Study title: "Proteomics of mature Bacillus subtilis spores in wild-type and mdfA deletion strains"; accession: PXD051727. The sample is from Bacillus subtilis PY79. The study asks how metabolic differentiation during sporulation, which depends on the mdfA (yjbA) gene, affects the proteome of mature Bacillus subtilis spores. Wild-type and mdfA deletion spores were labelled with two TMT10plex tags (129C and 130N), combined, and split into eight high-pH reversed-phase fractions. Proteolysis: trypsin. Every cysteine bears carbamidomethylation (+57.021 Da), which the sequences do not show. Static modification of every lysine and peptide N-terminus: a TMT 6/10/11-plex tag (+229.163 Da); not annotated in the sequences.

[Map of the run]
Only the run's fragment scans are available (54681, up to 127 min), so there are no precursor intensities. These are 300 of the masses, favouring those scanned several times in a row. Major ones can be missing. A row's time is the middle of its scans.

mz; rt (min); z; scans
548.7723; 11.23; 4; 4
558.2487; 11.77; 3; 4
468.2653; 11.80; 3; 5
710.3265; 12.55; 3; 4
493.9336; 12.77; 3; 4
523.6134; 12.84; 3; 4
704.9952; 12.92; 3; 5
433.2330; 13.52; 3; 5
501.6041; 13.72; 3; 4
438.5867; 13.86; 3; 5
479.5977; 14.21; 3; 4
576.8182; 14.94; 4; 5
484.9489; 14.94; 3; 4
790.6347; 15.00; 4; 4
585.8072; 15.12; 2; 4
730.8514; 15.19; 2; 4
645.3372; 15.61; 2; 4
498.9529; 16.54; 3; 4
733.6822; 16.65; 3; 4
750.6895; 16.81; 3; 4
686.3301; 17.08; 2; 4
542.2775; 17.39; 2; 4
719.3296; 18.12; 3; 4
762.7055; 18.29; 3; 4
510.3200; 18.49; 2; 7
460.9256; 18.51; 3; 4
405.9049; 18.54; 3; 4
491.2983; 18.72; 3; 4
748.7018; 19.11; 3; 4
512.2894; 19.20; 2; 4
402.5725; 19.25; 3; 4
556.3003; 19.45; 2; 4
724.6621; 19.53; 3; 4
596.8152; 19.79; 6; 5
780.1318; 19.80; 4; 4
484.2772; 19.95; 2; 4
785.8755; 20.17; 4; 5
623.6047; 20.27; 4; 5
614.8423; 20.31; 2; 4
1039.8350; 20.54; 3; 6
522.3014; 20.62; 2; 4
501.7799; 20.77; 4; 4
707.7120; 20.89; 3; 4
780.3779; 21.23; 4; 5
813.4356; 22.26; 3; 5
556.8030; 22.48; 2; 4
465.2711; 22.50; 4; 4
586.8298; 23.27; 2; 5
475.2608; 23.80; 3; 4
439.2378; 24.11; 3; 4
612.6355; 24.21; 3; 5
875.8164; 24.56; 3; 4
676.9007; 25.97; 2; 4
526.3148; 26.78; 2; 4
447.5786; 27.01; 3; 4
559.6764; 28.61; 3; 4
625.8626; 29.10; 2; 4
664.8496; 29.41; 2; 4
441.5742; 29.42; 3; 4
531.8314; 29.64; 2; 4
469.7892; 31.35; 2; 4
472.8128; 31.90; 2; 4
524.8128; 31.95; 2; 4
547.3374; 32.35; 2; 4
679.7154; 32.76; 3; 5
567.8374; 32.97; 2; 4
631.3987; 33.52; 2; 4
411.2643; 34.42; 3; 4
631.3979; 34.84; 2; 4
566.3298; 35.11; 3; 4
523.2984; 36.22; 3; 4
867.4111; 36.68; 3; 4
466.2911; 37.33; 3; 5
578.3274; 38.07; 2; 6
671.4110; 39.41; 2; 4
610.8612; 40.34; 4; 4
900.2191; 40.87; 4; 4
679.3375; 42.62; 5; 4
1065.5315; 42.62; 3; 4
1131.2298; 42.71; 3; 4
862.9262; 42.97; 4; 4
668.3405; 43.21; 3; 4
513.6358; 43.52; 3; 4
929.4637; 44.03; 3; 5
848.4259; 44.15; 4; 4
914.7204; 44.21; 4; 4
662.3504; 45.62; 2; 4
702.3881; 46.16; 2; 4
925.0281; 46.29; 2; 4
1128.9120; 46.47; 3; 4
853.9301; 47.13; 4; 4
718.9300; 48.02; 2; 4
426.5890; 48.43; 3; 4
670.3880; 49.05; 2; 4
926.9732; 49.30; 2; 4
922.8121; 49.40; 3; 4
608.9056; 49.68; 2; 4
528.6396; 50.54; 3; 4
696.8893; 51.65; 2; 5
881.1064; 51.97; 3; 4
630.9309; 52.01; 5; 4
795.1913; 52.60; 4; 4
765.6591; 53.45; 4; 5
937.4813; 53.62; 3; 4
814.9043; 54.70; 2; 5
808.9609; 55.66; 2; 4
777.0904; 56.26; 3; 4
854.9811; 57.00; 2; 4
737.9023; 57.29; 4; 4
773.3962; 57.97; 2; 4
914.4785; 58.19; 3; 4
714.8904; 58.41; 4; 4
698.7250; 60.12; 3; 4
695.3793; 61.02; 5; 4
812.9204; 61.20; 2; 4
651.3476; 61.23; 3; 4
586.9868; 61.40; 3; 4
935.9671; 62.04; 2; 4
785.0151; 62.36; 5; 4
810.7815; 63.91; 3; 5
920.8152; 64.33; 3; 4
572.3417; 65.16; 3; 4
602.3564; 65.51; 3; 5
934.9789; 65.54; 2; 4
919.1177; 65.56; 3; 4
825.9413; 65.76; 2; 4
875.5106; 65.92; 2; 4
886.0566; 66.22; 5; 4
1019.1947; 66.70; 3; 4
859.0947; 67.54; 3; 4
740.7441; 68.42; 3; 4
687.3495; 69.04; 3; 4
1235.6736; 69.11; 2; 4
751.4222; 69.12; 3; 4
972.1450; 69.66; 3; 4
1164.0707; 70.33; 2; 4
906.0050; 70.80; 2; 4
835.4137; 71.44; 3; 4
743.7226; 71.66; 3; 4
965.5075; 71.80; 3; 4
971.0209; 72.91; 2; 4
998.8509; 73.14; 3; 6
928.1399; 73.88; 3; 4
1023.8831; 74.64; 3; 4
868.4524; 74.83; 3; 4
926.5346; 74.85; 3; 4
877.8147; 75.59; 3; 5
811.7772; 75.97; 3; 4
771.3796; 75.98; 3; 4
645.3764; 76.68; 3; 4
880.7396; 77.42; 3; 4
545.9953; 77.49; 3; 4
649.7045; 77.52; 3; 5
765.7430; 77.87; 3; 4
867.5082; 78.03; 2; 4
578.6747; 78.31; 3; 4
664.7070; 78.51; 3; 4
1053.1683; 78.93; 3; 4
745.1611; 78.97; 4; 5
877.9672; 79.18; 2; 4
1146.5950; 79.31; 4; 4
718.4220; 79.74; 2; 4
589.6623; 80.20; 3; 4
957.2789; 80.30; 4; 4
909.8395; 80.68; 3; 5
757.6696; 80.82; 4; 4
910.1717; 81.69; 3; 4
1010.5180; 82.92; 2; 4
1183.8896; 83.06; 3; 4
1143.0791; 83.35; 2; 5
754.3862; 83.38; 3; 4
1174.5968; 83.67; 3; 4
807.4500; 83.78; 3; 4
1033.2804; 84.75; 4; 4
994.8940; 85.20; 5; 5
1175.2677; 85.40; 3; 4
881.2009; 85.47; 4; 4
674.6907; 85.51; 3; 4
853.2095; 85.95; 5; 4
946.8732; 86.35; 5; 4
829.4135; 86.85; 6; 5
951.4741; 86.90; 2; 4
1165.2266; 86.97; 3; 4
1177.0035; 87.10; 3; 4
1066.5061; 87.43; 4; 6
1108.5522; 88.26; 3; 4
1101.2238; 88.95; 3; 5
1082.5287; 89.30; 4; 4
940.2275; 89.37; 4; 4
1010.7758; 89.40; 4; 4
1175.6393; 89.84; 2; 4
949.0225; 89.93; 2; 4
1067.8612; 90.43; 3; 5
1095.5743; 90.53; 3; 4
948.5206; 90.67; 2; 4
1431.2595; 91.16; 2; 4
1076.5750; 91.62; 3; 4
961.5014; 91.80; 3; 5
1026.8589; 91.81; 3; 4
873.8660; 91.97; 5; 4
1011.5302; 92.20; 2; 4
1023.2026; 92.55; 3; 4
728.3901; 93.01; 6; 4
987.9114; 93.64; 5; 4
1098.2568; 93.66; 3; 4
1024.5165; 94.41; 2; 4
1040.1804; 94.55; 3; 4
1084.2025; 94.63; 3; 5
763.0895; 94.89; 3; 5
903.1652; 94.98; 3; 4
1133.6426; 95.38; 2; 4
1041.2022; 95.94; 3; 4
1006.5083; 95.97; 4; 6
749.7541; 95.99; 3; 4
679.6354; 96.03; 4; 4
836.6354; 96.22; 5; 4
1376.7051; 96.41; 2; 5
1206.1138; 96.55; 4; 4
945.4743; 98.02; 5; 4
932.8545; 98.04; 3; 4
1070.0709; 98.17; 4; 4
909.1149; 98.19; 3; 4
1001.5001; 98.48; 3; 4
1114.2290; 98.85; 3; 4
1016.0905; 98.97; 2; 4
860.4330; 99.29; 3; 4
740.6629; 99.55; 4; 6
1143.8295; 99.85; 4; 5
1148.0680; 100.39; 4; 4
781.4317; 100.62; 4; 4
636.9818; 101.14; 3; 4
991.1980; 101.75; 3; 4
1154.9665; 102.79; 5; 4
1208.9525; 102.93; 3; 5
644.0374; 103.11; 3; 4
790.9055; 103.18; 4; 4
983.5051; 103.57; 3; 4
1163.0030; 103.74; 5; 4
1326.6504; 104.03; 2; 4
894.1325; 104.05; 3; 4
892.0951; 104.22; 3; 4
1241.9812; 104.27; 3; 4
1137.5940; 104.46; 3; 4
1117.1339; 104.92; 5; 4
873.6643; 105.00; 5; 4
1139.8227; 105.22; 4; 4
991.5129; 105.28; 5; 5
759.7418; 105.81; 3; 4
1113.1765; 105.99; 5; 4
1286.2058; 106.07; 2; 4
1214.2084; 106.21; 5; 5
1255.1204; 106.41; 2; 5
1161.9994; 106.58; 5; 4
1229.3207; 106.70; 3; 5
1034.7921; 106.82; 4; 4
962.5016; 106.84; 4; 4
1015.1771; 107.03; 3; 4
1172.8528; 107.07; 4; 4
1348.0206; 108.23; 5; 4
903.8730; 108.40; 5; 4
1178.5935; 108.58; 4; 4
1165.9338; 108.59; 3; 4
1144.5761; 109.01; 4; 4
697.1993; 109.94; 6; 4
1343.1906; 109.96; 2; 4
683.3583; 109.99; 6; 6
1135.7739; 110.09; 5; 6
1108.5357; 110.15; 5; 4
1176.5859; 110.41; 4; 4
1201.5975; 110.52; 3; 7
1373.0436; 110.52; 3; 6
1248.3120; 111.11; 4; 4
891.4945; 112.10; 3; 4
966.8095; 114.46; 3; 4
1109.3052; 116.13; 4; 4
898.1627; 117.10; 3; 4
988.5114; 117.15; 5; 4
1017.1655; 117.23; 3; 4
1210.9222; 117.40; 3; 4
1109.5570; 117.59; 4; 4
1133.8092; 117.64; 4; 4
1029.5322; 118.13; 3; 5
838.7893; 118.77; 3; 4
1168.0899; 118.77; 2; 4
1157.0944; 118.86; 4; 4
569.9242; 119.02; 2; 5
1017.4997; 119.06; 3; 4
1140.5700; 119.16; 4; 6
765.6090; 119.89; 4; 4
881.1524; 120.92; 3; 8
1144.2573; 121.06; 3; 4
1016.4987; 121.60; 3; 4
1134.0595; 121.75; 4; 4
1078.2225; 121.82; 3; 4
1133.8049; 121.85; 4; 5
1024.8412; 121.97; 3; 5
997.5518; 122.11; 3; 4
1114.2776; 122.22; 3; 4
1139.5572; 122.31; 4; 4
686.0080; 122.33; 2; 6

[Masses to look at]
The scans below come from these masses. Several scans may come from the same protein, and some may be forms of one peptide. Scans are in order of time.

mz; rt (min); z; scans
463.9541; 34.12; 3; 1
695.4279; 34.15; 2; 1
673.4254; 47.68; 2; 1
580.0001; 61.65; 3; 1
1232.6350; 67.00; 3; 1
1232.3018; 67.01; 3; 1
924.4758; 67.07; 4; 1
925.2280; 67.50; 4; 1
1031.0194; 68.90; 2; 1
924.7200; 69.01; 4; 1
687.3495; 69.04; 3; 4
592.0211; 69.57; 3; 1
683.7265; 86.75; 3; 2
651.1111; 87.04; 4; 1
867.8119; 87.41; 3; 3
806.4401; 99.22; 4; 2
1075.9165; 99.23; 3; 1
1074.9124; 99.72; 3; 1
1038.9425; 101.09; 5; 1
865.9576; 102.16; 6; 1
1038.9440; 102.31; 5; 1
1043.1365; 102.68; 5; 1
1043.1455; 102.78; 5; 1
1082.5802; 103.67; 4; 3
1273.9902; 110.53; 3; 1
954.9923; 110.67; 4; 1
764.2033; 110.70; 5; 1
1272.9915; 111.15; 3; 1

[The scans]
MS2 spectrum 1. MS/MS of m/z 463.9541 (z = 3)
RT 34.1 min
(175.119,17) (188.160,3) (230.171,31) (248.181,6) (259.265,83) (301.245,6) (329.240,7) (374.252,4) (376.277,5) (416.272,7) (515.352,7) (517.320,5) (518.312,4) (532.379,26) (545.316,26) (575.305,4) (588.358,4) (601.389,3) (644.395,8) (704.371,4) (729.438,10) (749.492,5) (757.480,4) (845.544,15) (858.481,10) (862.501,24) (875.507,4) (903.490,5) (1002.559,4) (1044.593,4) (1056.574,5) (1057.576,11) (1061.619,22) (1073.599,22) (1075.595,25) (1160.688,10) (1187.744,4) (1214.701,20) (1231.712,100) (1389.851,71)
Putative IDs:
1) VSEALEKR (99%)
Source protein: NH(3)-dependent NAD(+) synthetase (nadE, P08164)
Identified fragments:
* 175.119 = y1
* 230.171 = intact tag
* 301.245 = a1
* 329.240 = b1
* 416.272 = b2
* 515.352 = y2-NH3
* 517.320 = a3
* 532.379 = y2
* 545.316 = b3
* 644.395 = y3-NH3
* 729.438 = b5
* 757.480 = y4-NH3
* 845.544 = y5
* 858.481 = b6
* 1044.593 = y7-NH3
* 1061.619 = y7
* 1389.851 = precursor

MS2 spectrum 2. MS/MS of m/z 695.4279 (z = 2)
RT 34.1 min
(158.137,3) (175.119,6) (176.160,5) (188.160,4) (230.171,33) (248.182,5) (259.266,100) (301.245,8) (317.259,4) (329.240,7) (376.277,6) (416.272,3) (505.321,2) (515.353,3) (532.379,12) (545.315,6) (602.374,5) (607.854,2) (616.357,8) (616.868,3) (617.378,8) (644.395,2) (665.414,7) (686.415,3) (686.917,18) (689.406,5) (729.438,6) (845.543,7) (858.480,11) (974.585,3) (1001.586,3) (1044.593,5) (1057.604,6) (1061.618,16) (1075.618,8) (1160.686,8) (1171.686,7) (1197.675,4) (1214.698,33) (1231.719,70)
Same neutral mass as scan 1, at another charge and at about the same time. Shared peaks include that scan's b2, b3, b5, b6, y1, y2, y5 and y7.
Putative IDs:
1) VSEALEKR (99%)
Source protein: NH(3)-dependent NAD(+) synthetase (nadE, P08164)
Identified fragments:
* 175.119 = y1
* 230.171 = intact tag
* 301.245 = a1
* 329.240 = b1
* 416.272 = b2
* 515.353 = y2-NH3
* 532.379 = y2
* 545.315 = b3
* 616.357 = b4
* 644.395 = y3-NH3
* 686.917 = precursor-NH3++
* 729.438 = b5
* 845.543 = y5
* 858.480 = b6
* 974.585 = y6
* 1044.593 = y7-NH3
* 1061.618 = y7

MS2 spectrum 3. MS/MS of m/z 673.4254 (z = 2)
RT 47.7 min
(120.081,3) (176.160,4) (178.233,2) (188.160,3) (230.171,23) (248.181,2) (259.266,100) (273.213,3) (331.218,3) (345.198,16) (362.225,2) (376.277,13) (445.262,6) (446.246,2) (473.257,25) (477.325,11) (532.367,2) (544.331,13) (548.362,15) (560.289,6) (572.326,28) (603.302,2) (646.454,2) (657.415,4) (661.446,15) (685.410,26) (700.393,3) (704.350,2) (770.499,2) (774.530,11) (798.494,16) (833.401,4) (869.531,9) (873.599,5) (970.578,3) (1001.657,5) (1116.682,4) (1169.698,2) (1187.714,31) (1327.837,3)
Putative IDs:
1) DQVILATK (99%)
Source protein: Aldo-keto reductase YhdN (yhdN, P80874)
Identified fragments:
* 230.171 = intact tag
* 345.198 = b1
* 376.277 = y1
* 445.262 = a2
* 473.257 = b2
* 477.325 = y2
* 544.331 = a3
* 548.362 = y3
* 572.326 = b3
* 657.415 = a4
* 661.446 = y4
* 685.410 = b4
* 770.499 = a5
* 774.530 = y5
* 798.494 = b5
* 869.531 = b6
* 873.599 = y6
* 970.578 = b7
* 1001.657 = y7

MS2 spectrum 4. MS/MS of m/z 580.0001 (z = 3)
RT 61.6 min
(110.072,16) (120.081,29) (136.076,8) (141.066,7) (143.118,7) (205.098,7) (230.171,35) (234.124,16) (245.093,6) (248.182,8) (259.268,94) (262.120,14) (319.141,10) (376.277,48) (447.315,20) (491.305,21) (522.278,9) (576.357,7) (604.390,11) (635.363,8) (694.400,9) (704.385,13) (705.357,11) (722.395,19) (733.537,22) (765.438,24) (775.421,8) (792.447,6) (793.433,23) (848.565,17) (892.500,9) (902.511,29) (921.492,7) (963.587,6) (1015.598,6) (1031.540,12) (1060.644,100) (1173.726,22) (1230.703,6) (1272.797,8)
Putative IDs:
1) EYLSAVNQLDK (99%)
Source protein: Aldo-keto reductase YhdN (yhdN, P80874)
Identified fragments:
* 136.076 = immonium Y
* 230.171 = intact tag
* 376.277 = y1
* 491.305 = y2
* 522.278 = b2
* 604.390 = y3
* 635.363 = b3
* 694.400 = a4
* 704.385 = b4-H2O
* 722.395 = b4
* 765.438 = a5
* 775.421 = b5-H2O
* 793.433 = b5
* 892.500 = b6

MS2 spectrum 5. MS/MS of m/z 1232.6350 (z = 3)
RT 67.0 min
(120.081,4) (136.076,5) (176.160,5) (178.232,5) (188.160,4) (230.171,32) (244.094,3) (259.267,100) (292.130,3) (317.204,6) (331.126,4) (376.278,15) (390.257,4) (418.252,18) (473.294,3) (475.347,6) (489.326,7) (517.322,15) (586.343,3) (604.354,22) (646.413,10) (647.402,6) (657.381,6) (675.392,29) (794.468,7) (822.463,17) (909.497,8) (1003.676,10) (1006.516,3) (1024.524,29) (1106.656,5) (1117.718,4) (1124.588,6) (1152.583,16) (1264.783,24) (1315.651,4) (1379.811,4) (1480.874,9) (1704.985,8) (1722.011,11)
Putative IDs:
1) STVSAFSDQYQQETGDQLTDFNKGNVK selected as M+1 (98%)
Source protein: NH(3)-dependent NAD(+) synthetase (nadE, P08164)
Identified fragments:
* 120.081 = immonium F
* 136.076 = immonium Y
* 230.171 = intact tag
* 244.094 = internal DQ
* 292.130 = internal QY
* 317.204 = b1
* 331.126 = internal SDQ
* 376.278 = y1
* 390.257 = a2
* 418.252 = b2
* 475.347 = y2
* 489.326 = a3
* 517.322 = b3
* 586.343 = b4-H2O
* 604.354 = b4
* 646.413 = y4
* 647.402 = a5
* 657.381 = b5-H2O
* 675.392 = b5
* 794.468 = a6
* 822.463 = b6
* 909.497 = b7
* 1003.676 = y5
* 1006.516 = b8-H2O
* 1024.524 = b8
* 1117.718 = y6
* 1124.588 = a9
* 1152.583 = b9
* 1264.783 = y7
* 1315.651 = b10
* 1379.811 = y8
* 1480.874 = y9
* 1704.985 = y11-NH3
* 1722.011 = y11

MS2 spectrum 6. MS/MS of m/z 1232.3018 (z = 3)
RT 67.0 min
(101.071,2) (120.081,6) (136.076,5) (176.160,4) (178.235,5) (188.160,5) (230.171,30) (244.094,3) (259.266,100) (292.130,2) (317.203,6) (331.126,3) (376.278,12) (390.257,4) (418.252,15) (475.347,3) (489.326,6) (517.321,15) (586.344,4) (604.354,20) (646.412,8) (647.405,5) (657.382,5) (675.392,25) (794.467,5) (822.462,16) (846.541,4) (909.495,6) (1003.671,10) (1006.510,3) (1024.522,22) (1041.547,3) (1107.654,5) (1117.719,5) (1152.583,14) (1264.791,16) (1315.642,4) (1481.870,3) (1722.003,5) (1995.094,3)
Putative IDs:
1) STVSAFSDQYQQETGDQLTDFNKGNVK (99%)
Source protein: NH(3)-dependent NAD(+) synthetase (nadE, P08164)
Identified fragments:
* 101.071 = immonium Q
* 120.081 = immonium F
* 136.076 = immonium Y
* 230.171 = intact tag
* 244.094 = internal DQ
* 292.130 = internal QY
* 317.203 = b1
* 331.126 = internal SDQ
* 376.278 = y1
* 390.257 = a2
* 418.252 = b2
* 475.347 = y2
* 489.326 = a3
* 517.321 = b3
* 586.344 = b4-H2O
* 604.354 = b4
* 646.412 = y4
* 657.382 = b5-H2O
* 675.392 = b5
* 794.467 = a6
* 822.462 = b6
* 909.495 = b7
* 1003.671 = y5
* 1006.510 = b8-H2O
* 1024.522 = b8
* 1117.719 = y6
* 1152.583 = b9
* 1264.791 = y7
* 1315.642 = b10
* 1722.003 = y11
* 1995.094 = y14

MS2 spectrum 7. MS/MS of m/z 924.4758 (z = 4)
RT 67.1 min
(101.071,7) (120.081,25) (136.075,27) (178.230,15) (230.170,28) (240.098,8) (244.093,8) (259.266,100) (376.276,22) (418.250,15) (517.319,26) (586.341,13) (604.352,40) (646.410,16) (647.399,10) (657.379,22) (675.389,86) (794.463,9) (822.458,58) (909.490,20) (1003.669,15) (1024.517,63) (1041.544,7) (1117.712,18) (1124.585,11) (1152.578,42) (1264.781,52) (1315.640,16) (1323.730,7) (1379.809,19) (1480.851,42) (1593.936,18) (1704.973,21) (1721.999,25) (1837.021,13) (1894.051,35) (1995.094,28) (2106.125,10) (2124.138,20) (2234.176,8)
The same neutral mass as scan 6, at another charge and at about the same time. Recurring here: scan 6's b10, y1, y4, y5, y6, y7, y11 and y14.
Putative IDs:
1) STVSAFSDQYQQETGDQLTDFNKGNVK (99%)
Source protein: NH(3)-dependent NAD(+) synthetase (nadE, P08164)
Identified fragments:
* 101.071 = immonium Q
* 120.081 = immonium F
* 136.075 = immonium Y
* 230.170 = intact tag
* 244.093 = internal DQ
* 376.276 = y1
* 418.250 = b2
* 517.319 = b3
* 586.341 = b4-H2O
* 604.352 = b4
* 646.410 = y4
* 647.399 = a5
* 657.379 = b5-H2O
* 675.389 = b5
* 794.463 = a6
* 822.458 = b6
* 909.490 = b7
* 1003.669 = y5
* 1024.517 = b8
* 1117.712 = y6
* 1124.585 = a9
* 1152.578 = b9
* 1264.781 = y7
* 1315.640 = b10
* 1379.809 = y8
* 1480.851 = y9
* 1593.936 = y10
* 1704.973 = y11-NH3
* 1721.999 = y11
* 1837.021 = y12
* 1894.051 = y13
* 1995.094 = y14
* 2106.125 = y15-H2O
* 2124.138 = y15
* 2234.176 = y16-H2O

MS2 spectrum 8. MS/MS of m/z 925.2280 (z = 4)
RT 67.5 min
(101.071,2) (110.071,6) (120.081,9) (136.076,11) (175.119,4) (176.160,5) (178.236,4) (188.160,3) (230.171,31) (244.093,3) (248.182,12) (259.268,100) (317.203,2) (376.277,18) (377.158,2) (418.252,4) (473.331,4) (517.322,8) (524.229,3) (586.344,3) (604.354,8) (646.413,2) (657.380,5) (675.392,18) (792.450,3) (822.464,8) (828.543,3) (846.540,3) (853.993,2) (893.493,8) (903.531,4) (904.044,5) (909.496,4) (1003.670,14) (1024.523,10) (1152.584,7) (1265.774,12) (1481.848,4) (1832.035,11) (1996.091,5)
Putative IDs:
1) STVSAFSDQYQQETGDQLTDFN[+0.9840]KGNVK selected as M+2 (90%)
Source protein: NH(3)-dependent NAD(+) synthetase (nadE, P08164)
Identified fragments:
* 101.071 = immonium Q
* 120.081 = immonium F
* 136.076 = immonium Y
* 230.171 = intact tag
* 244.093 = internal DQ
* 317.203 = b1
* 376.277 = y1
* 418.252 = b2
* 517.322 = b3
* 586.344 = b4-H2O
* 604.354 = b4
* 646.413 = y4
* 657.380 = b5-H2O
* 675.392 = b5
* 822.464 = b6
* 909.496 = b7
* 1003.670 = y5
* 1024.523 = b8
* 1152.584 = b9
* 1265.774 = y7
* 1481.848 = y9
* 1996.091 = y14

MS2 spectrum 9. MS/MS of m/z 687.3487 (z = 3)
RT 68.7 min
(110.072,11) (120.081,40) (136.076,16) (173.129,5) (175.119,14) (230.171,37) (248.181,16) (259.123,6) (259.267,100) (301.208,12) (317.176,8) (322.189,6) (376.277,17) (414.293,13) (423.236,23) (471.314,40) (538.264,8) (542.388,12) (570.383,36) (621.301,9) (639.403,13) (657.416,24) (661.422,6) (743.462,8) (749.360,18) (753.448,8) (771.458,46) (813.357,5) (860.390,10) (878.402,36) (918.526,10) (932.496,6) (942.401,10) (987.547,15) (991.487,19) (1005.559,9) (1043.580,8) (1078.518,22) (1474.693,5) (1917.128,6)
Putative IDs:
1) AIGVSNFSIEQM[+15.9949]DTFR (99%)
Source protein: Aldo-keto reductase YhdN (yhdN, P80874)
Identified fragments:
* 120.081 = immonium F
* 175.119 = y1
* 230.171 = intact tag
* 301.208 = b1
* 322.189 = y2
* 414.293 = b2
* 423.236 = y3
* 471.314 = b3
* 538.264 = y4
* 542.388 = a4
* 570.383 = b4
* 621.301 = y5-CH4SO
* 639.403 = b5-H2O
* 657.416 = b5
* 743.462 = a6
* 749.360 = y6-CH4SO
* 753.448 = b6-H2O
* 771.458 = b6
* 813.357 = y6
* 878.402 = y7-CH4SO
* 918.526 = b7
* 942.401 = y7
* 987.547 = b8-H2O
* 991.487 = y8-CH4SO
* 1005.559 = b8
* 1078.518 = y9-CH4SO

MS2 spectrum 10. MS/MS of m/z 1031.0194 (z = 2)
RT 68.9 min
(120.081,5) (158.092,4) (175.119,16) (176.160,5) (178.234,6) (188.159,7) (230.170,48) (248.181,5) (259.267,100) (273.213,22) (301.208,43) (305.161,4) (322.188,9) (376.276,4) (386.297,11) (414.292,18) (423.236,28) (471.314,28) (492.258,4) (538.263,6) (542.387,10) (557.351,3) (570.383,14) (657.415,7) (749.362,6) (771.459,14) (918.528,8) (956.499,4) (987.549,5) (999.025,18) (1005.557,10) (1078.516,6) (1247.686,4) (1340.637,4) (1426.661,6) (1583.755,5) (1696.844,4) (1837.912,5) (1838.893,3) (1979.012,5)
Putative IDs:
1) AIGVSNFSIEQM[+15.9949]DTFR selected as M+1 (98%)
Source protein: Aldo-keto reductase YhdN (yhdN, P80874)
Identified fragments:
* 120.081 = immonium F
* 158.092 = y1-NH3
* 175.119 = y1
* 230.170 = intact tag
* 273.213 = a1
* 301.208 = b1
* 305.161 = y2-NH3
* 322.188 = y2
* 386.297 = a2
* 414.292 = b2
* 423.236 = y3
* 471.314 = b3
* 538.263 = y4
* 542.387 = a4
* 570.383 = b4
* 657.415 = b5
* 749.362 = y6-CH4SO
* 771.459 = b6
* 918.528 = b7
* 987.549 = b8-H2O
* 1005.557 = b8
* 1078.516 = y9-CH4SO
* 1247.686 = b10
* 1426.661 = y12-CH4SO

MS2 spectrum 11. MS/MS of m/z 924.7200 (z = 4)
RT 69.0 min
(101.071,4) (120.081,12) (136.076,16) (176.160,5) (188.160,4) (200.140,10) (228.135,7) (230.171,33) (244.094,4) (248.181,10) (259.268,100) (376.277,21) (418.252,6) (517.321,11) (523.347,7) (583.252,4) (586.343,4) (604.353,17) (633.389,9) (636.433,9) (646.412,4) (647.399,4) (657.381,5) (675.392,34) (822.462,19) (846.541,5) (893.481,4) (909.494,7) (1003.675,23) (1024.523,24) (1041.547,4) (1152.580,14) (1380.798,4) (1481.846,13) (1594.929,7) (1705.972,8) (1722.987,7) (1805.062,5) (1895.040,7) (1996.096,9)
Compared with scan 6, the neutral mass is about 0.97 Da heavier. Shared peaks include that scan's b5, b6, b7, b8, b9, y1, y4 and y5. Moved by the same mass: that scan's y11 to 1722.987, y14 to 1996.096.
Putative IDs:
1) STVSAFSDQYQQETGDQLTDFN[+0.9840]KGNVK (90%)
2) STVSAFSDQYQQETGDQLTDFNKGN[+0.9840]VK (5%)
The doubt is over which residue is modified.
Source protein: NH(3)-dependent NAD(+) synthetase (nadE, P08164)
Identified fragments (first sequence):
* 101.071 = immonium Q
* 120.081 = immonium F
* 136.076 = immonium Y
* 230.171 = intact tag
* 244.094 = internal DQ
* 376.277 = y1
* 418.252 = b2
* 517.321 = b3
* 586.343 = b4-H2O
* 604.353 = b4
* 633.389 = y7++
* 646.412 = y4
* 647.399 = a5
* 657.381 = b5-H2O
* 675.392 = b5
* 822.462 = b6
* 909.494 = b7
* 1003.675 = y5
* 1024.523 = b8
* 1152.580 = b9
* 1380.798 = y8
* 1481.846 = y9
* 1594.929 = y10
* 1705.972 = y11-NH3
* 1722.987 = y11
* 1895.040 = y13
* 1996.096 = y14

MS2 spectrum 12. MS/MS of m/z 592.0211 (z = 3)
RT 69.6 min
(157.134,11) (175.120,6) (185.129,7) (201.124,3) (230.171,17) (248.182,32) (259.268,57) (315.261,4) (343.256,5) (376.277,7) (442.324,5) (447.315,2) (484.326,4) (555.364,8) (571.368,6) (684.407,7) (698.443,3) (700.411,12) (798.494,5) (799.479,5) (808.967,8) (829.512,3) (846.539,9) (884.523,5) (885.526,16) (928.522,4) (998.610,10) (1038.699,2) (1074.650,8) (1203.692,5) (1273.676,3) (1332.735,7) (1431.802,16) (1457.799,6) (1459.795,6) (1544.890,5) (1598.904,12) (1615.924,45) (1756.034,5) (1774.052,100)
Putative IDs:
1) IVEEVENSLKR (99%)
Source protein: Aldo-keto reductase YhdN (yhdN, P80874)
Identified fragments:
* 175.120 = y1
* 230.171 = intact tag
* 315.261 = a1
* 343.256 = b1
* 442.324 = b2
* 571.368 = b3
* 700.411 = b4
* 799.479 = b5
* 829.512 = y5-NH3
* 846.539 = y5
* 928.522 = b6
* 1074.650 = y7
* 1203.692 = y8
* 1332.735 = y9
* 1431.802 = y10
* 1774.052 = precursor

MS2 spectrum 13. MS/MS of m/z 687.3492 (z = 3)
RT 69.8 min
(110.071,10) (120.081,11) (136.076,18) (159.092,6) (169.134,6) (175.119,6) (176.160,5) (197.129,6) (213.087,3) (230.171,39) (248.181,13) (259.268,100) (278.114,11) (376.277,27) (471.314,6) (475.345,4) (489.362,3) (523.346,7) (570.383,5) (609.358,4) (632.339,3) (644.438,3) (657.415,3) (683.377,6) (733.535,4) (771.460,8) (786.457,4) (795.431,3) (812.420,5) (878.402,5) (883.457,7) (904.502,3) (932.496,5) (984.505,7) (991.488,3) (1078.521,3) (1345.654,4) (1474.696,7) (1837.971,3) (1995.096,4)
Same precursor as scan 9. Recurring here: that scan's b3, b4, b5, b6 and y1.
Putative IDs:
1) AIGVSNFSIEQM[+15.9949]DTFR (90%)
Source protein: Aldo-keto reductase YhdN (yhdN, P80874)
Identified fragments:
* 120.081 = immonium F
* 175.119 = y1
* 230.171 = intact tag
* 471.314 = b3
* 570.383 = b4
* 657.415 = b5
* 771.460 = b6
* 878.402 = y7-CH4SO
* 991.488 = y8-CH4SO
* 1078.521 = y9-CH4SO

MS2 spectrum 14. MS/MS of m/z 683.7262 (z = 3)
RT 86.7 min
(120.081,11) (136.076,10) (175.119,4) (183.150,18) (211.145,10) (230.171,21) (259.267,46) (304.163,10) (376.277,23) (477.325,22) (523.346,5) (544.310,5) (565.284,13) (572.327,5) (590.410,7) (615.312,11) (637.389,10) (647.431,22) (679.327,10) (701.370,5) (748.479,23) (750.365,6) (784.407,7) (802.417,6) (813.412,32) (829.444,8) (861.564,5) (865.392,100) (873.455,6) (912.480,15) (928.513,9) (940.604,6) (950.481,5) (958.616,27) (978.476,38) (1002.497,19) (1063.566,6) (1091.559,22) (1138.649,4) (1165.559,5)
Putative IDs:
1) YGDGGADLLPLTGLTK (99%)
Source protein: NH(3)-dependent NAD(+) synthetase (nadE, P08164)
Identified fragments:
* 136.076 = immonium Y
* 183.150 = internal LP-CO
* 211.145 = internal LP
* 230.171 = intact tag
* 376.277 = y1
* 477.325 = y2
* 565.284 = b3
* 590.410 = y3
* 647.431 = y4
* 679.327 = b5
* 748.479 = y5
* 750.365 = b6
* 861.564 = y6
* 865.392 = b7
* 940.604 = y7-H2O
* 950.481 = a8
* 958.616 = y7
* 978.476 = b8
* 1063.566 = a9
* 1091.559 = b9

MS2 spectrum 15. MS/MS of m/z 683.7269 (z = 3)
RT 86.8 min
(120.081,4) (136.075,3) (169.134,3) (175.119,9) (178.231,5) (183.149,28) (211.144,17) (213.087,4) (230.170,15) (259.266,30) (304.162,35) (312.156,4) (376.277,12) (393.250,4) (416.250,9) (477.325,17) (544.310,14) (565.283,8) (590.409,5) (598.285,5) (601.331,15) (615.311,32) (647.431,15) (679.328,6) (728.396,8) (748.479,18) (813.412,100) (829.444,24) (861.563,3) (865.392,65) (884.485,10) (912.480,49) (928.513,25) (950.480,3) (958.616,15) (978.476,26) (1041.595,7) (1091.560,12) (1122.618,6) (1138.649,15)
The same precursor as scan 14 and at about the same time. Shared peaks include scan 14's b9, y1, y2, y3, y4, y5, y6 and y7.
Putative IDs:
1) YGDGGADLLPLTGLTK (99%)
Source protein: NH(3)-dependent NAD(+) synthetase (nadE, P08164)
Identified fragments:
* 136.075 = immonium Y
* 230.170 = intact tag
* 376.277 = y1
* 477.325 = y2
* 565.283 = b3
* 590.409 = y3
* 647.431 = y4
* 679.328 = b5
* 748.479 = y5
* 861.563 = y6
* 865.392 = b7
* 950.480 = a8
* 958.616 = y7
* 978.476 = b8
* 1091.560 = b9

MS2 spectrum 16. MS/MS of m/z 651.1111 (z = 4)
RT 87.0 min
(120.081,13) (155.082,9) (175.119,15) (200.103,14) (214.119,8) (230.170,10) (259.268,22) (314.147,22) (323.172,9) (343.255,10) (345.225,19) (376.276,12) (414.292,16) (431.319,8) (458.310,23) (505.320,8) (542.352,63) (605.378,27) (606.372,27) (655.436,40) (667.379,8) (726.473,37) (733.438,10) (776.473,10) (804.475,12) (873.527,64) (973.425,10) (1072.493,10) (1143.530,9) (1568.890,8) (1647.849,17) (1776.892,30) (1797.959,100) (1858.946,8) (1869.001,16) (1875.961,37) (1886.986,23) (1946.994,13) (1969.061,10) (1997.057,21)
Putative IDs:
1) LAQLAVESIREEGGDAQFIAVR (99%)
Source protein: NH(3)-dependent NAD(+) synthetase (nadE, P08164)
Identified fragments:
* 120.081 = immonium F
* 175.119 = y1
* 200.103 = internal AQ
* 230.170 = intact tag
* 343.255 = b1
* 345.225 = y3
* 414.292 = b2
* 458.310 = y4
* 542.352 = b3
* 605.378 = y5
* 655.436 = b4
* 726.473 = b5
* 733.438 = y6
* 804.475 = y7
* 1568.890 = b12
* 1647.849 = y15
* 1776.892 = y16
* 1797.959 = b15
* 1858.946 = y17-NH3
* 1869.001 = b16
* 1875.961 = y17
* 1946.994 = y18
* 1969.061 = a17
* 1997.057 = b17

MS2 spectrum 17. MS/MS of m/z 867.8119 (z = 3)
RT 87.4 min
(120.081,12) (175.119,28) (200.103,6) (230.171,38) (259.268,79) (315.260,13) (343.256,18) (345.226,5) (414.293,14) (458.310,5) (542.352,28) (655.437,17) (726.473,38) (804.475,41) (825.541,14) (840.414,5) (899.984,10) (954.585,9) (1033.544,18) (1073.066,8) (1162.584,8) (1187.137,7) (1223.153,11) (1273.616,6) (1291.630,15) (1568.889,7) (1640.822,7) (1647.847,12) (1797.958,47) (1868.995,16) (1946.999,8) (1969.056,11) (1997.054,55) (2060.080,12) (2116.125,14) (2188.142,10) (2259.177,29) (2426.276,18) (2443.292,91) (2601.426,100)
Same neutral mass as scan 16, in a different charge state and at about the same time. Shared peaks include scan 16's b16, b17, y1, y3, y4, y7, y15 and y18.
Putative IDs:
1) LAQLAVESIREEGGDAQFIAVR (99%)
Source protein: NH(3)-dependent NAD(+) synthetase (nadE, P08164)
Identified fragments:
* 120.081 = immonium F
* 175.119 = y1
* 200.103 = internal AQ
* 230.171 = intact tag
* 315.260 = a1
* 343.256 = b1
* 345.226 = y3
* 414.293 = b2
* 458.310 = y4
* 542.352 = b3
* 655.437 = b4
* 726.473 = b5
* 804.475 = y7
* 825.541 = b6
* 954.585 = b7
* 1033.544 = y10
* 1162.584 = y11
* 1273.616 = y12-H2O
* 1291.630 = y12
* 1568.889 = b12
* 1647.847 = y15
* 1797.958 = b15
* 1868.995 = b16
* 1946.999 = y18
* 1969.056 = a17
* 1997.054 = b17
* 2060.080 = y19
* 2188.142 = y20
* 2259.177 = y21
* 2601.426 = precursor

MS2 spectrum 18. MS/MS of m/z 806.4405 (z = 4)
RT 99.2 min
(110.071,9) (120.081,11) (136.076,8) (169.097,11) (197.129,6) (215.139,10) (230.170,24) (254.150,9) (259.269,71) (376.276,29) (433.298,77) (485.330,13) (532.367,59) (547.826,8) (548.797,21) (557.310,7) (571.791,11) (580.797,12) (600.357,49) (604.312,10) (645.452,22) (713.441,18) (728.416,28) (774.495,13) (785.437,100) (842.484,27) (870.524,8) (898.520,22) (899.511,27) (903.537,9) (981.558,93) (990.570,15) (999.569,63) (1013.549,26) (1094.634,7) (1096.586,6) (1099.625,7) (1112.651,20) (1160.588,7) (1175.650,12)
Putative IDs:
1) AALDQGITLIDTAPAYGFGQSEEIVGK (99%)
Source protein: Aldo-keto reductase YhdN (yhdN, P80874)
Identified fragments:
* 120.081 = immonium F
* 136.076 = immonium Y
* 169.097 = internal AP
* 197.129 = internal IT-H2O
* 215.139 = internal IT
* 230.170 = intact tag
* 376.276 = y1
* 433.298 = y2
* 485.330 = b3
* 532.367 = y3
* 600.357 = b4
* 645.452 = y4
* 728.416 = b5
* 774.495 = y5
* 785.437 = b6
* 870.524 = a7
* 898.520 = b7
* 903.537 = y6
* 981.558 = b8-H2O
* 990.570 = y7
* 999.569 = b8
* 1094.634 = b9-H2O
* 1112.651 = b9
* 1175.650 = y9

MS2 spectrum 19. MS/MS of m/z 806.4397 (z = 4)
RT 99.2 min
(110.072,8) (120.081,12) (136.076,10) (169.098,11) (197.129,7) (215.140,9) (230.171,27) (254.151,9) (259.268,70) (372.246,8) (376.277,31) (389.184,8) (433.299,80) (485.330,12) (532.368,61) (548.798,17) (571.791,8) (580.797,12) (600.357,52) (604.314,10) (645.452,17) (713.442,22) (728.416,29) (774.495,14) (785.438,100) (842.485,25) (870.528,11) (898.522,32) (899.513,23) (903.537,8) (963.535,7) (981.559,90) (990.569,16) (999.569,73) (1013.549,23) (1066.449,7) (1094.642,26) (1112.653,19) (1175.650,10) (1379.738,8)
Same precursor as scan 18 and at about the same time. Recurring here: scan 18's y1, y2, y3, y4, y5, y6, y7 and y9.
Putative IDs:
1) AALDQGITLIDTAPAYGFGQSEEIVGK (99%)
Source protein: Aldo-keto reductase YhdN (yhdN, P80874)
Identified fragments:
* 120.081 = immonium F
* 136.076 = immonium Y
* 169.098 = internal AP
* 197.129 = internal IT-H2O
* 215.140 = internal IT
* 230.171 = intact tag
* 372.246 = b2
* 376.277 = y1
* 389.184 = internal PAYG
* 433.299 = y2
* 485.330 = b3
* 532.368 = y3
* 600.357 = b4
* 645.452 = y4
* 728.416 = b5
* 774.495 = y5
* 785.438 = b6
* 870.528 = a7
* 898.522 = b7
* 903.537 = y6
* 981.559 = b8-H2O
* 990.569 = y7
* 999.569 = b8
* 1094.642 = b9-H2O
* 1112.653 = b9
* 1175.650 = y9
* 1379.738 = y11

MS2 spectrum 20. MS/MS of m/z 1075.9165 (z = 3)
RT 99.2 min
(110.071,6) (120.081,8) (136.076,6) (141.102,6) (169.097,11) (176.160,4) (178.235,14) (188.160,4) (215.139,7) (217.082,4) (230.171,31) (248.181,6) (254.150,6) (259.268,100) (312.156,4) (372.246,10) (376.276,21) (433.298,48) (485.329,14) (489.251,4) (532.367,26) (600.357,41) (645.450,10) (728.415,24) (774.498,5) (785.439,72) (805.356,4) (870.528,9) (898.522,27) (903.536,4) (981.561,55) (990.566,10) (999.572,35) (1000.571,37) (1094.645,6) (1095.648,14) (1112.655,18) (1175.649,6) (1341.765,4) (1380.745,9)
Putative IDs:
1) AALDQGITLIDTAPAYGFGQSEEIVGK selected as M+3 (99%)
Source protein: Aldo-keto reductase YhdN (yhdN, P80874)
Identified fragments:
* 120.081 = immonium F
* 136.076 = immonium Y
* 141.102 = internal AP-CO
* 169.097 = internal AP
* 215.139 = internal IT
* 217.082 = internal DT
* 230.171 = intact tag
* 372.246 = b2
* 376.276 = y1
* 433.298 = y2
* 485.329 = b3
* 532.367 = y3
* 600.357 = b4
* 645.450 = y4
* 728.415 = b5
* 774.498 = y5
* 785.439 = b6
* 870.528 = a7
* 898.522 = b7
* 903.536 = y6
* 981.561 = b8-H2O
* 990.566 = y7
* 999.572 = b8
* 1000.571 = b8 iso1
* 1094.645 = b9-H2O
* 1095.648 = b9-H2O iso1
* 1112.655 = b9
* 1175.649 = y9

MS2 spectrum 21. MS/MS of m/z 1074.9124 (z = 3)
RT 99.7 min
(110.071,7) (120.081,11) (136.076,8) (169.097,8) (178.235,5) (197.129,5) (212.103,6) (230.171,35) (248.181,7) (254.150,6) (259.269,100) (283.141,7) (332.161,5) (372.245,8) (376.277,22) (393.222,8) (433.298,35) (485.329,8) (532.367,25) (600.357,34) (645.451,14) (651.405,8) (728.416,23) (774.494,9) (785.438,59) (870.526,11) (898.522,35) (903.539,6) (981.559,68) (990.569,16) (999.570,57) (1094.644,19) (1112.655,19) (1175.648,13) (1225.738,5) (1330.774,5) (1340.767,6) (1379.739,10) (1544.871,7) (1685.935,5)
Same neutral mass as scan 19, in a different charge state and at about the same time. Shared peaks include scan 19's y2, y3, y4, y5, y6, y7, y9 and y11.
Putative IDs:
1) AALDQGITLIDTAPAYGFGQSEEIVGK (99%)
Source protein: Aldo-keto reductase YhdN (yhdN, P80874)
Identified fragments:
* 120.081 = immonium F
* 136.076 = immonium Y
* 169.097 = internal AP
* 230.171 = intact tag
* 332.161 = internal PAY
* 372.245 = b2
* 376.277 = y1
* 433.298 = y2
* 485.329 = b3
* 532.367 = y3
* 600.357 = b4
* 645.451 = y4
* 728.416 = b5
* 774.494 = y5
* 785.438 = b6
* 870.526 = a7
* 898.522 = b7
* 903.539 = y6
* 981.559 = b8-H2O
* 990.569 = y7
* 999.570 = b8
* 1094.644 = b9-H2O
* 1112.655 = b9
* 1175.648 = y9
* 1225.738 = b10
* 1340.767 = b11
* 1379.739 = y11

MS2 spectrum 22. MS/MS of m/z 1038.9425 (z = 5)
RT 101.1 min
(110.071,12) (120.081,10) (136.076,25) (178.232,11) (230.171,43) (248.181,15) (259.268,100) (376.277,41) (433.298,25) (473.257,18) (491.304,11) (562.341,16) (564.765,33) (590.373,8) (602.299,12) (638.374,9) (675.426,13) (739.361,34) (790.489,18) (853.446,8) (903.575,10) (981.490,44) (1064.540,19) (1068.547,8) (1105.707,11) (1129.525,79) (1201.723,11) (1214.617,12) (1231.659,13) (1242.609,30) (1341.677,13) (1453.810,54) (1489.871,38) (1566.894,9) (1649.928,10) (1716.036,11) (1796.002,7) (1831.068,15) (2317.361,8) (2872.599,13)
Putative IDs:
1) LYLKEPTADLLDEKPQQSDETELGISYDEIDDYLEGK selected as M+1 (70%)
2) LYLKEPTADLLDEKPQQ[+0.9840]SDETELGISYDEIDDYLEGK (10%)
3) LYLKEPTADLLDEKPQ[+0.9840]QSDETELGISYDEIDDYLEGK (10%)
Source protein: NH(3)-dependent NAD(+) synthetase (nadE, P08164)
Identified fragments (first sequence):
* 136.076 = immonium Y
* 230.171 = intact tag
* 376.277 = y1
* 433.298 = y2
* 562.341 = y3
* 675.426 = y4
* 1068.547 = y7
* 1105.707 = b5
* 1489.871 = b9
* 1716.036 = b11
* 1831.068 = b12
* 2317.361 = b14
* 2872.599 = b19

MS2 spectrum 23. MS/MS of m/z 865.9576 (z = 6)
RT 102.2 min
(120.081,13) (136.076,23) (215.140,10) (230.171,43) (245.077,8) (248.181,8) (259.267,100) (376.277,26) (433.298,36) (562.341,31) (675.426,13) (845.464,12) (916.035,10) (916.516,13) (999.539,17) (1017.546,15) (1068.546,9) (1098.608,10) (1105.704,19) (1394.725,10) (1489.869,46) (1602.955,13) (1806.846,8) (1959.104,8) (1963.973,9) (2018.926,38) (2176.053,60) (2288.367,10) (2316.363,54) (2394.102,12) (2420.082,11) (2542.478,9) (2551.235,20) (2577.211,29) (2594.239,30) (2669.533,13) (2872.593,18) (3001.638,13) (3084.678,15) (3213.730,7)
Putative IDs:
1) LYLKEPTADLLDEKPQQSDETELGISYDEIDDYLEGK selected as M+1 (90%)
Source protein: NH(3)-dependent NAD(+) synthetase (nadE, P08164)
Identified fragments:
* 136.076 = immonium Y
* 230.171 = intact tag
* 376.277 = y1
* 433.298 = y2
* 562.341 = y3
* 675.426 = y4
* 916.035 = b12++
* 1068.546 = y7
* 1105.704 = b5
* 1489.869 = b9
* 1602.955 = b10
* 2542.478 = b16
* 2872.593 = b19
* 3001.638 = b20
* 3084.678 = b21-H2O
* 3213.730 = b22-H2O

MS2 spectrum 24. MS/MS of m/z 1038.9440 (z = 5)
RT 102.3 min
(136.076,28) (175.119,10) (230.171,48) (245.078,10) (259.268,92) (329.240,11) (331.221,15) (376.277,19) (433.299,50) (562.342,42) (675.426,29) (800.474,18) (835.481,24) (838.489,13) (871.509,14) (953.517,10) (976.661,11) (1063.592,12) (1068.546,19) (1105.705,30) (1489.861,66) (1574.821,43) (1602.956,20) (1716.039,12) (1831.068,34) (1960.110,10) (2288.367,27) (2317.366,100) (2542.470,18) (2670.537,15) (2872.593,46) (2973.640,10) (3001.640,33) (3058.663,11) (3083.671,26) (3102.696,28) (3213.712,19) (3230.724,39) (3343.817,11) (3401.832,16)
Putative IDs:
1) LYLKEPTADLLDEKPQQSDETELGISYDEIDDYLEGK selected as M+1 (95%)
Source protein: NH(3)-dependent NAD(+) synthetase (nadE, P08164)
Identified fragments:
* 136.076 = immonium Y
* 230.171 = intact tag
* 245.078 = internal DE
* 376.277 = y1
* 433.299 = y2
* 562.342 = y3
* 675.426 = y4
* 838.489 = y5
* 953.517 = y6
* 976.661 = b4
* 1068.546 = y7
* 1105.705 = b5
* 1489.861 = b9
* 1602.956 = b10
* 1716.039 = b11
* 1831.068 = b12
* 1960.110 = b13
* 2317.366 = b14
* 2542.470 = b16
* 2670.537 = b17
* 2872.593 = b19
* 2973.640 = a20
* 3001.640 = b20
* 3102.696 = b21
* 3213.712 = b22-H2O
* 3401.832 = b24

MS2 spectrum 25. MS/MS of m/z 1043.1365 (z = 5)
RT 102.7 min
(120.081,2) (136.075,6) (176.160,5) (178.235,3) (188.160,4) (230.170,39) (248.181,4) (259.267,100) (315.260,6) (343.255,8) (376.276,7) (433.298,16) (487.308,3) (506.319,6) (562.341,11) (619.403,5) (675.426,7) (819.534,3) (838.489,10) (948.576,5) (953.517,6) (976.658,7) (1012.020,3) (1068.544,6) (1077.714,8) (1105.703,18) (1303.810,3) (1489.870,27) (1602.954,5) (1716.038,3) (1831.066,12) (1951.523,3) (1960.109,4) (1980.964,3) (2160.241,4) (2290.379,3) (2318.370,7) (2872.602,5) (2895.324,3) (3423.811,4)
Putative IDs:
1) LYLKEPTADLLDEKPQQSDETELGISYDEIDDYLEGK and a sodium ion in place of a proton (+21.982 Da), position not fixed by the fragments (90%)
Source protein: NH(3)-dependent NAD(+) synthetase (nadE, P08164)
Identified fragments:
* 136.075 = immonium Y
* 230.170 = intact tag
* 315.260 = a1
* 343.255 = b1
* 376.276 = y1
* 433.298 = y2
* 487.308 = internal KE
* 506.319 = b2
* 562.341 = y3
* 619.403 = b3
* 675.426 = y4
* 838.489 = y5
* 953.517 = y6
* 976.658 = b4
* 1068.544 = y7
* 1077.714 = a5
* 1105.703 = b5
* 1303.810 = b7
* 1489.870 = b9
* 1602.954 = b10
* 1716.038 = b11
* 1831.066 = b12
* 1951.523 = b28++
* 1960.109 = b13
* 1980.964 = y15
* 2872.602 = b19
* 2895.324 = y23

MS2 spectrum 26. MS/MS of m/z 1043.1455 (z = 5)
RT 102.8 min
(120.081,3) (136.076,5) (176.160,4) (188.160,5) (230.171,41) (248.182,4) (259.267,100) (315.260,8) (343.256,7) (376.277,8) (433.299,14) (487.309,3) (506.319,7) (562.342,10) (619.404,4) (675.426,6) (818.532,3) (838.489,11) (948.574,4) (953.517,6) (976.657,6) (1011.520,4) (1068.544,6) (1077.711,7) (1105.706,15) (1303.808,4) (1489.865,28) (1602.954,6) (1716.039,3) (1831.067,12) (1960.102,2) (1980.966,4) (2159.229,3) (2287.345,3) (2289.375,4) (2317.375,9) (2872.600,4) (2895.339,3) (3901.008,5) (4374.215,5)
The same precursor as scan 25 and at about the same time. A modification may sit on another residue here, which would move the fragments between the two sites. Shared peaks include that scan's y2, y3, y4, y5, y6, y7, y15 and y23.
Putative IDs:
1) LYLKEPTADLLDEKPQQSDETELGISYDEIDDYLEGK with a sodium ion in place of a proton (+21.982 Da) (unlocalised) (90%)
Source protein: NH(3)-dependent NAD(+) synthetase (nadE, P08164)
Identified fragments:
* 136.076 = immonium Y
* 230.171 = intact tag
* 315.260 = a1
* 343.256 = b1
* 376.277 = y1
* 433.299 = y2
* 487.309 = internal KE
* 506.319 = b2
* 562.342 = y3
* 619.404 = b3
* 675.426 = y4
* 838.489 = y5
* 953.517 = y6
* 976.657 = b4
* 1068.544 = y7
* 1077.711 = a5
* 1105.706 = b5
* 1303.808 = b7
* 1489.865 = b9
* 1602.954 = b10
* 1716.039 = b11
* 1831.067 = b12
* 1960.102 = b13
* 1980.966 = y15
* 2289.375 = a14
* 2317.375 = b14
* 2872.600 = b19
* 2895.339 = y23
* 4374.215 = b32

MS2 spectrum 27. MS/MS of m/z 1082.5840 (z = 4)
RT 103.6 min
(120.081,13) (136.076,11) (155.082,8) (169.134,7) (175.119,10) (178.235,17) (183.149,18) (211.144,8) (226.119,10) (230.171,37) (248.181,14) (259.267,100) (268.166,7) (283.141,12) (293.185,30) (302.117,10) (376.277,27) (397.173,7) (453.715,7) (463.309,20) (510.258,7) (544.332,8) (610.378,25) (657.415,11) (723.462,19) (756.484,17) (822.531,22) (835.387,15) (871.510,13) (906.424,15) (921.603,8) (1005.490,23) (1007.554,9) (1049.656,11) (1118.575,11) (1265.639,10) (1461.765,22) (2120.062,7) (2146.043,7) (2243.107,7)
Putative IDs: no confident match

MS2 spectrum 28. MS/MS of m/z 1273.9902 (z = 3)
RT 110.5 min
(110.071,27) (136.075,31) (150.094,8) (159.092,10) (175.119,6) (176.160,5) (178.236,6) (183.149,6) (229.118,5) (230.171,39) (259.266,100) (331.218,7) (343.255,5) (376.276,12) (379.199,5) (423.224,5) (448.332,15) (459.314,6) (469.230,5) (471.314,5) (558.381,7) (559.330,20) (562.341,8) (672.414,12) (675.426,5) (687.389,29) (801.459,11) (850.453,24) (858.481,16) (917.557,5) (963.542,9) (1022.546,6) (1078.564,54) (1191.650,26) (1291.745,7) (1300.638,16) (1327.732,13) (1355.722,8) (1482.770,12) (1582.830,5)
Putative IDs:
1) LQTDYIDLYQVHWPDPLVPIEETAEVM[+15.9949]K selected as M+3 (65%)
2) LQTDYIDLYQ[+0.9840]VHWPDPLVPIEETAEVM[+15.9949]K selected as M+2 (20%)
The extra dalton could be deamidation or an isotope peak.
Source protein: Aldo-keto reductase YhdN (yhdN, P80874)
Identified fragments (first sequence):
* 110.071 = immonium H
* 136.075 = immonium Y
* 159.092 = immonium W
* 229.118 = internal ID
* 230.171 = intact tag
* 343.255 = b1
* 376.276 = y1
* 423.224 = internal PDPL
* 459.314 = y2-CH4SO
* 469.230 = internal PIEE
* 471.314 = b2
* 558.381 = y3-CH4SO
* 687.389 = b4
* 850.453 = b5
* 963.542 = b6
* 1078.564 = b7
* 1191.650 = b8
* 1327.732 = y10-CH4SO
* 1482.770 = b10

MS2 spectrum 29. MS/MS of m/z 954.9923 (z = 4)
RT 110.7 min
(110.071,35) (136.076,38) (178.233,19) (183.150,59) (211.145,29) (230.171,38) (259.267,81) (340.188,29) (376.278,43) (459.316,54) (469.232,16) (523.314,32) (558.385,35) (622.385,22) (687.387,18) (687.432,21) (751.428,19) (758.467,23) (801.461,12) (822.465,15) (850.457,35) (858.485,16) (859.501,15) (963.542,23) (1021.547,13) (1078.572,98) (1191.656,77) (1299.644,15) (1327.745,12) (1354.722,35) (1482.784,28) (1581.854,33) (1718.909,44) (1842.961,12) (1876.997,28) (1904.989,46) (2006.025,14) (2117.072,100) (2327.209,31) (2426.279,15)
Putative IDs:
1) LQTDYIDLYQVHWPDPLVPIEETAEVM[+15.9949]K (90%)
Source protein: Aldo-keto reductase YhdN (yhdN, P80874)
Identified fragments:
* 110.071 = immonium H
* 136.076 = immonium Y
* 183.150 = internal PL-CO
* 211.145 = internal PL
* 230.171 = intact tag
* 340.188 = internal PIE
* 376.278 = y1
* 459.316 = y2-CH4SO
* 469.232 = internal PIEE
* 523.314 = y2
* 558.385 = y3-CH4SO
* 622.385 = y3
* 687.387 = b4
* 687.432 = y4-CH4SO
* 751.428 = y4
* 758.467 = y5-CH4SO
* 822.465 = y5
* 850.457 = b5
* 963.542 = b6
* 1078.572 = b7
* 1191.656 = b8
* 1327.745 = y10-CH4SO
* 1354.722 = b9
* 1482.784 = b10
* 1581.854 = b11
* 1718.909 = b12
* 1876.997 = a13
* 1904.989 = b13
* 2117.072 = b15
* 2327.209 = b17
* 2426.279 = b18

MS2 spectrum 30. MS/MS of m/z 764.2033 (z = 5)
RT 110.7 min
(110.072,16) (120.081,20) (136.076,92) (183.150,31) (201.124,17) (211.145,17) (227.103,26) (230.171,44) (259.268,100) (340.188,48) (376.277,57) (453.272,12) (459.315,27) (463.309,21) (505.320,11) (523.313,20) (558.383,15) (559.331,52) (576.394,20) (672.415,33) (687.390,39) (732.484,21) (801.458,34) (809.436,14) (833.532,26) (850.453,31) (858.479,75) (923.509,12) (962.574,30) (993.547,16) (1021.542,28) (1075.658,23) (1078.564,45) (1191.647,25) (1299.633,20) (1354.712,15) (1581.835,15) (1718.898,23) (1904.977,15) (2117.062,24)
Same neutral mass as scan 29, at another charge and at about the same time. Recurring here: that scan's b8, b9, b11, b12, b13, b15, y1 and y2.
Putative IDs:
1) LQTDYIDLYQVHWPDPLVPIEETAEVM[+15.9949]K (90%)
Source protein: Aldo-keto reductase YhdN (yhdN, P80874)
Identified fragments:
* 110.072 = immonium H
* 136.076 = immonium Y
* 230.171 = intact tag
* 340.188 = internal PIE
* 376.277 = y1
* 459.315 = y2-CH4SO
* 523.313 = y2
* 558.383 = y3-CH4SO
* 687.390 = b4
* 850.453 = b5
* 923.509 = y6
* 1078.564 = b7
* 1191.647 = b8
* 1354.712 = b9
* 1581.835 = b11
* 1718.898 = b12
* 1904.977 = b13
* 2117.062 = b15

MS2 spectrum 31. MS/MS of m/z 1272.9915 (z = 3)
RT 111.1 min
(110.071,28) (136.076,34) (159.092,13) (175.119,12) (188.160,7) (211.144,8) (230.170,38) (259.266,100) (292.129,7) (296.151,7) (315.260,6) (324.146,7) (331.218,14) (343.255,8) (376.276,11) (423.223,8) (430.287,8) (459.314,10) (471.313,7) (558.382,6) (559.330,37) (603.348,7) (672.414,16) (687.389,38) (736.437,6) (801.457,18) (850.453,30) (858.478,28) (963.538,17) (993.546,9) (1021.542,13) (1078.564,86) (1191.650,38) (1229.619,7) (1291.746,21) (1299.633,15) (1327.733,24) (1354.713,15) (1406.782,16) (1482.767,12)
The same neutral mass as scan 29, at another charge and at about the same time. The peaks in common include that scan's b4, b5, b6, b7, b8, b9, b10 and y1.
Putative IDs:
1) LQTDYIDLYQVHWPDPLVPIEETAEVM[+15.9949]K (90%)
Source protein: Aldo-keto reductase YhdN (yhdN, P80874)
Identified fragments:
* 110.071 = immonium H
* 136.076 = immonium Y
* 159.092 = immonium W
* 211.144 = internal PL
* 230.170 = intact tag
* 292.129 = internal YQ
* 296.151 = internal HW-CO
* 315.260 = a1
* 324.146 = internal HW
* 343.255 = b1
* 376.276 = y1
* 423.223 = internal PDPL
* 459.314 = y2-CH4SO
* 471.313 = b2
* 558.382 = y3-CH4SO
* 687.389 = b4
* 850.453 = b5
* 963.538 = b6
* 1078.564 = b7
* 1191.650 = b8
* 1327.733 = y10-CH4SO
* 1354.713 = b9
* 1482.767 = b10
Probable second peptide in the scan: TVEIEGYYDINVWYSYADNTKTEVVTER (3+, m/z 1272.64): y1 175.119, b2 430.287, b3 559.330, y5 603.348, b4 672.414, b5 801.457, b6 858.478, b7 1021.542, y9 1291.746, b9 1299.633

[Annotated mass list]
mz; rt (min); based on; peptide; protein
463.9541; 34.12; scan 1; VSEALEKR; nadE
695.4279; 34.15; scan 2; VSEALEKR; nadE
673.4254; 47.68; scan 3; DQVILATK; yhdN
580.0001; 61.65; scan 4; EYLSAVNQLDK; yhdN
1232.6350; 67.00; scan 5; STVSAFSDQYQQETGDQLTDFNKGNVK selected as M+1; nadE
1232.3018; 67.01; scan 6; STVSAFSDQYQQETGDQLTDFNKGNVK; nadE
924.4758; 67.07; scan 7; STVSAFSDQYQQETGDQLTDFNKGNVK; nadE
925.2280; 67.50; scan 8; STVSAFSDQYQQETGDQLTDFN[+0.9840]KGNVK selected as M+2; nadE
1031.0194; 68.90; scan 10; AIGVSNFSIEQM[+15.9949]DTFR selected as M+1; yhdN
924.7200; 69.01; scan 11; STVSAFSDQYQQETGDQLTDFN[+0.9840]KGNVK (site uncertain); nadE
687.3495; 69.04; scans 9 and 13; AIGVSNFSIEQM[+15.9949]DTFR; yhdN
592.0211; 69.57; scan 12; IVEEVENSLKR; yhdN
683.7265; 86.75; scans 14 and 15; YGDGGADLLPLTGLTK; nadE
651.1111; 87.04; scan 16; LAQLAVESIREEGGDAQFIAVR; nadE
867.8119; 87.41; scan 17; LAQLAVESIREEGGDAQFIAVR; nadE
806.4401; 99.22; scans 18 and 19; AALDQGITLIDTAPAYGFGQSEEIVGK; yhdN
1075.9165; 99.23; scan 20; AALDQGITLIDTAPAYGFGQSEEIVGK selected as M+3; yhdN
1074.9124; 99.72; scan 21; AALDQGITLIDTAPAYGFGQSEEIVGK; yhdN
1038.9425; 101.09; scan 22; LYLKEPTADLLDEKPQQSDETELGISYDEIDDYLEGK selected as M+1 (modification uncertain); nadE
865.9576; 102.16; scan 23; LYLKEPTADLLDEKPQQSDETELGISYDEIDDYLEGK selected as M+1; nadE
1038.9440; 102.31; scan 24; LYLKEPTADLLDEKPQQSDETELGISYDEIDDYLEGK selected as M+1; nadE
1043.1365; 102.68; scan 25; LYLKEPTADLLDEKPQQSDETELGISYDEIDDYLEGK with a sodium ion in place of a proton (+21.982 Da) (unlocalised); nadE
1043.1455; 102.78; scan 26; LYLKEPTADLLDEKPQQSDETELGISYDEIDDYLEGK with a sodium ion in place of a proton (+21.982 Da); the site is not settled; nadE
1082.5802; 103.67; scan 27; unlabelled; -
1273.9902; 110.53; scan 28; LQTDYIDLYQVHWPDPLVPIEETAEVM[+15.9949]K selected as M+3 (uncertain); yhdN
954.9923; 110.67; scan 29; LQTDYIDLYQVHWPDPLVPIEETAEVM[+15.9949]K; yhdN
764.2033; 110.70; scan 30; LQTDYIDLYQVHWPDPLVPIEETAEVM[+15.9949]K; yhdN
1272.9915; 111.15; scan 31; LQTDYIDLYQVHWPDPLVPIEETAEVM[+15.9949]K; yhdN

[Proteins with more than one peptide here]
- Scans 1, 2, 5, 6, 7, 8, 11, 14, 15, 16, 17, 22, 23, 24, 25 and 26: 5 peptides of NH(3)-dependent NAD(+) synthetase (nadE, P08164). These scans cover residues 58-79, 110-136, 172-187, 203-239 and 245-252 of its 272 residues.
- Scans 3, 4, 9, 10, 12, 13, 18, 19, 20, 21, 28, 29, 30 and 31: 6 peptides of Aldo-keto reductase YhdN (yhdN, P80874). These scans cover residues 42-68, 77-84, 103-141, 151-166 and 240-250 of its 331 residues.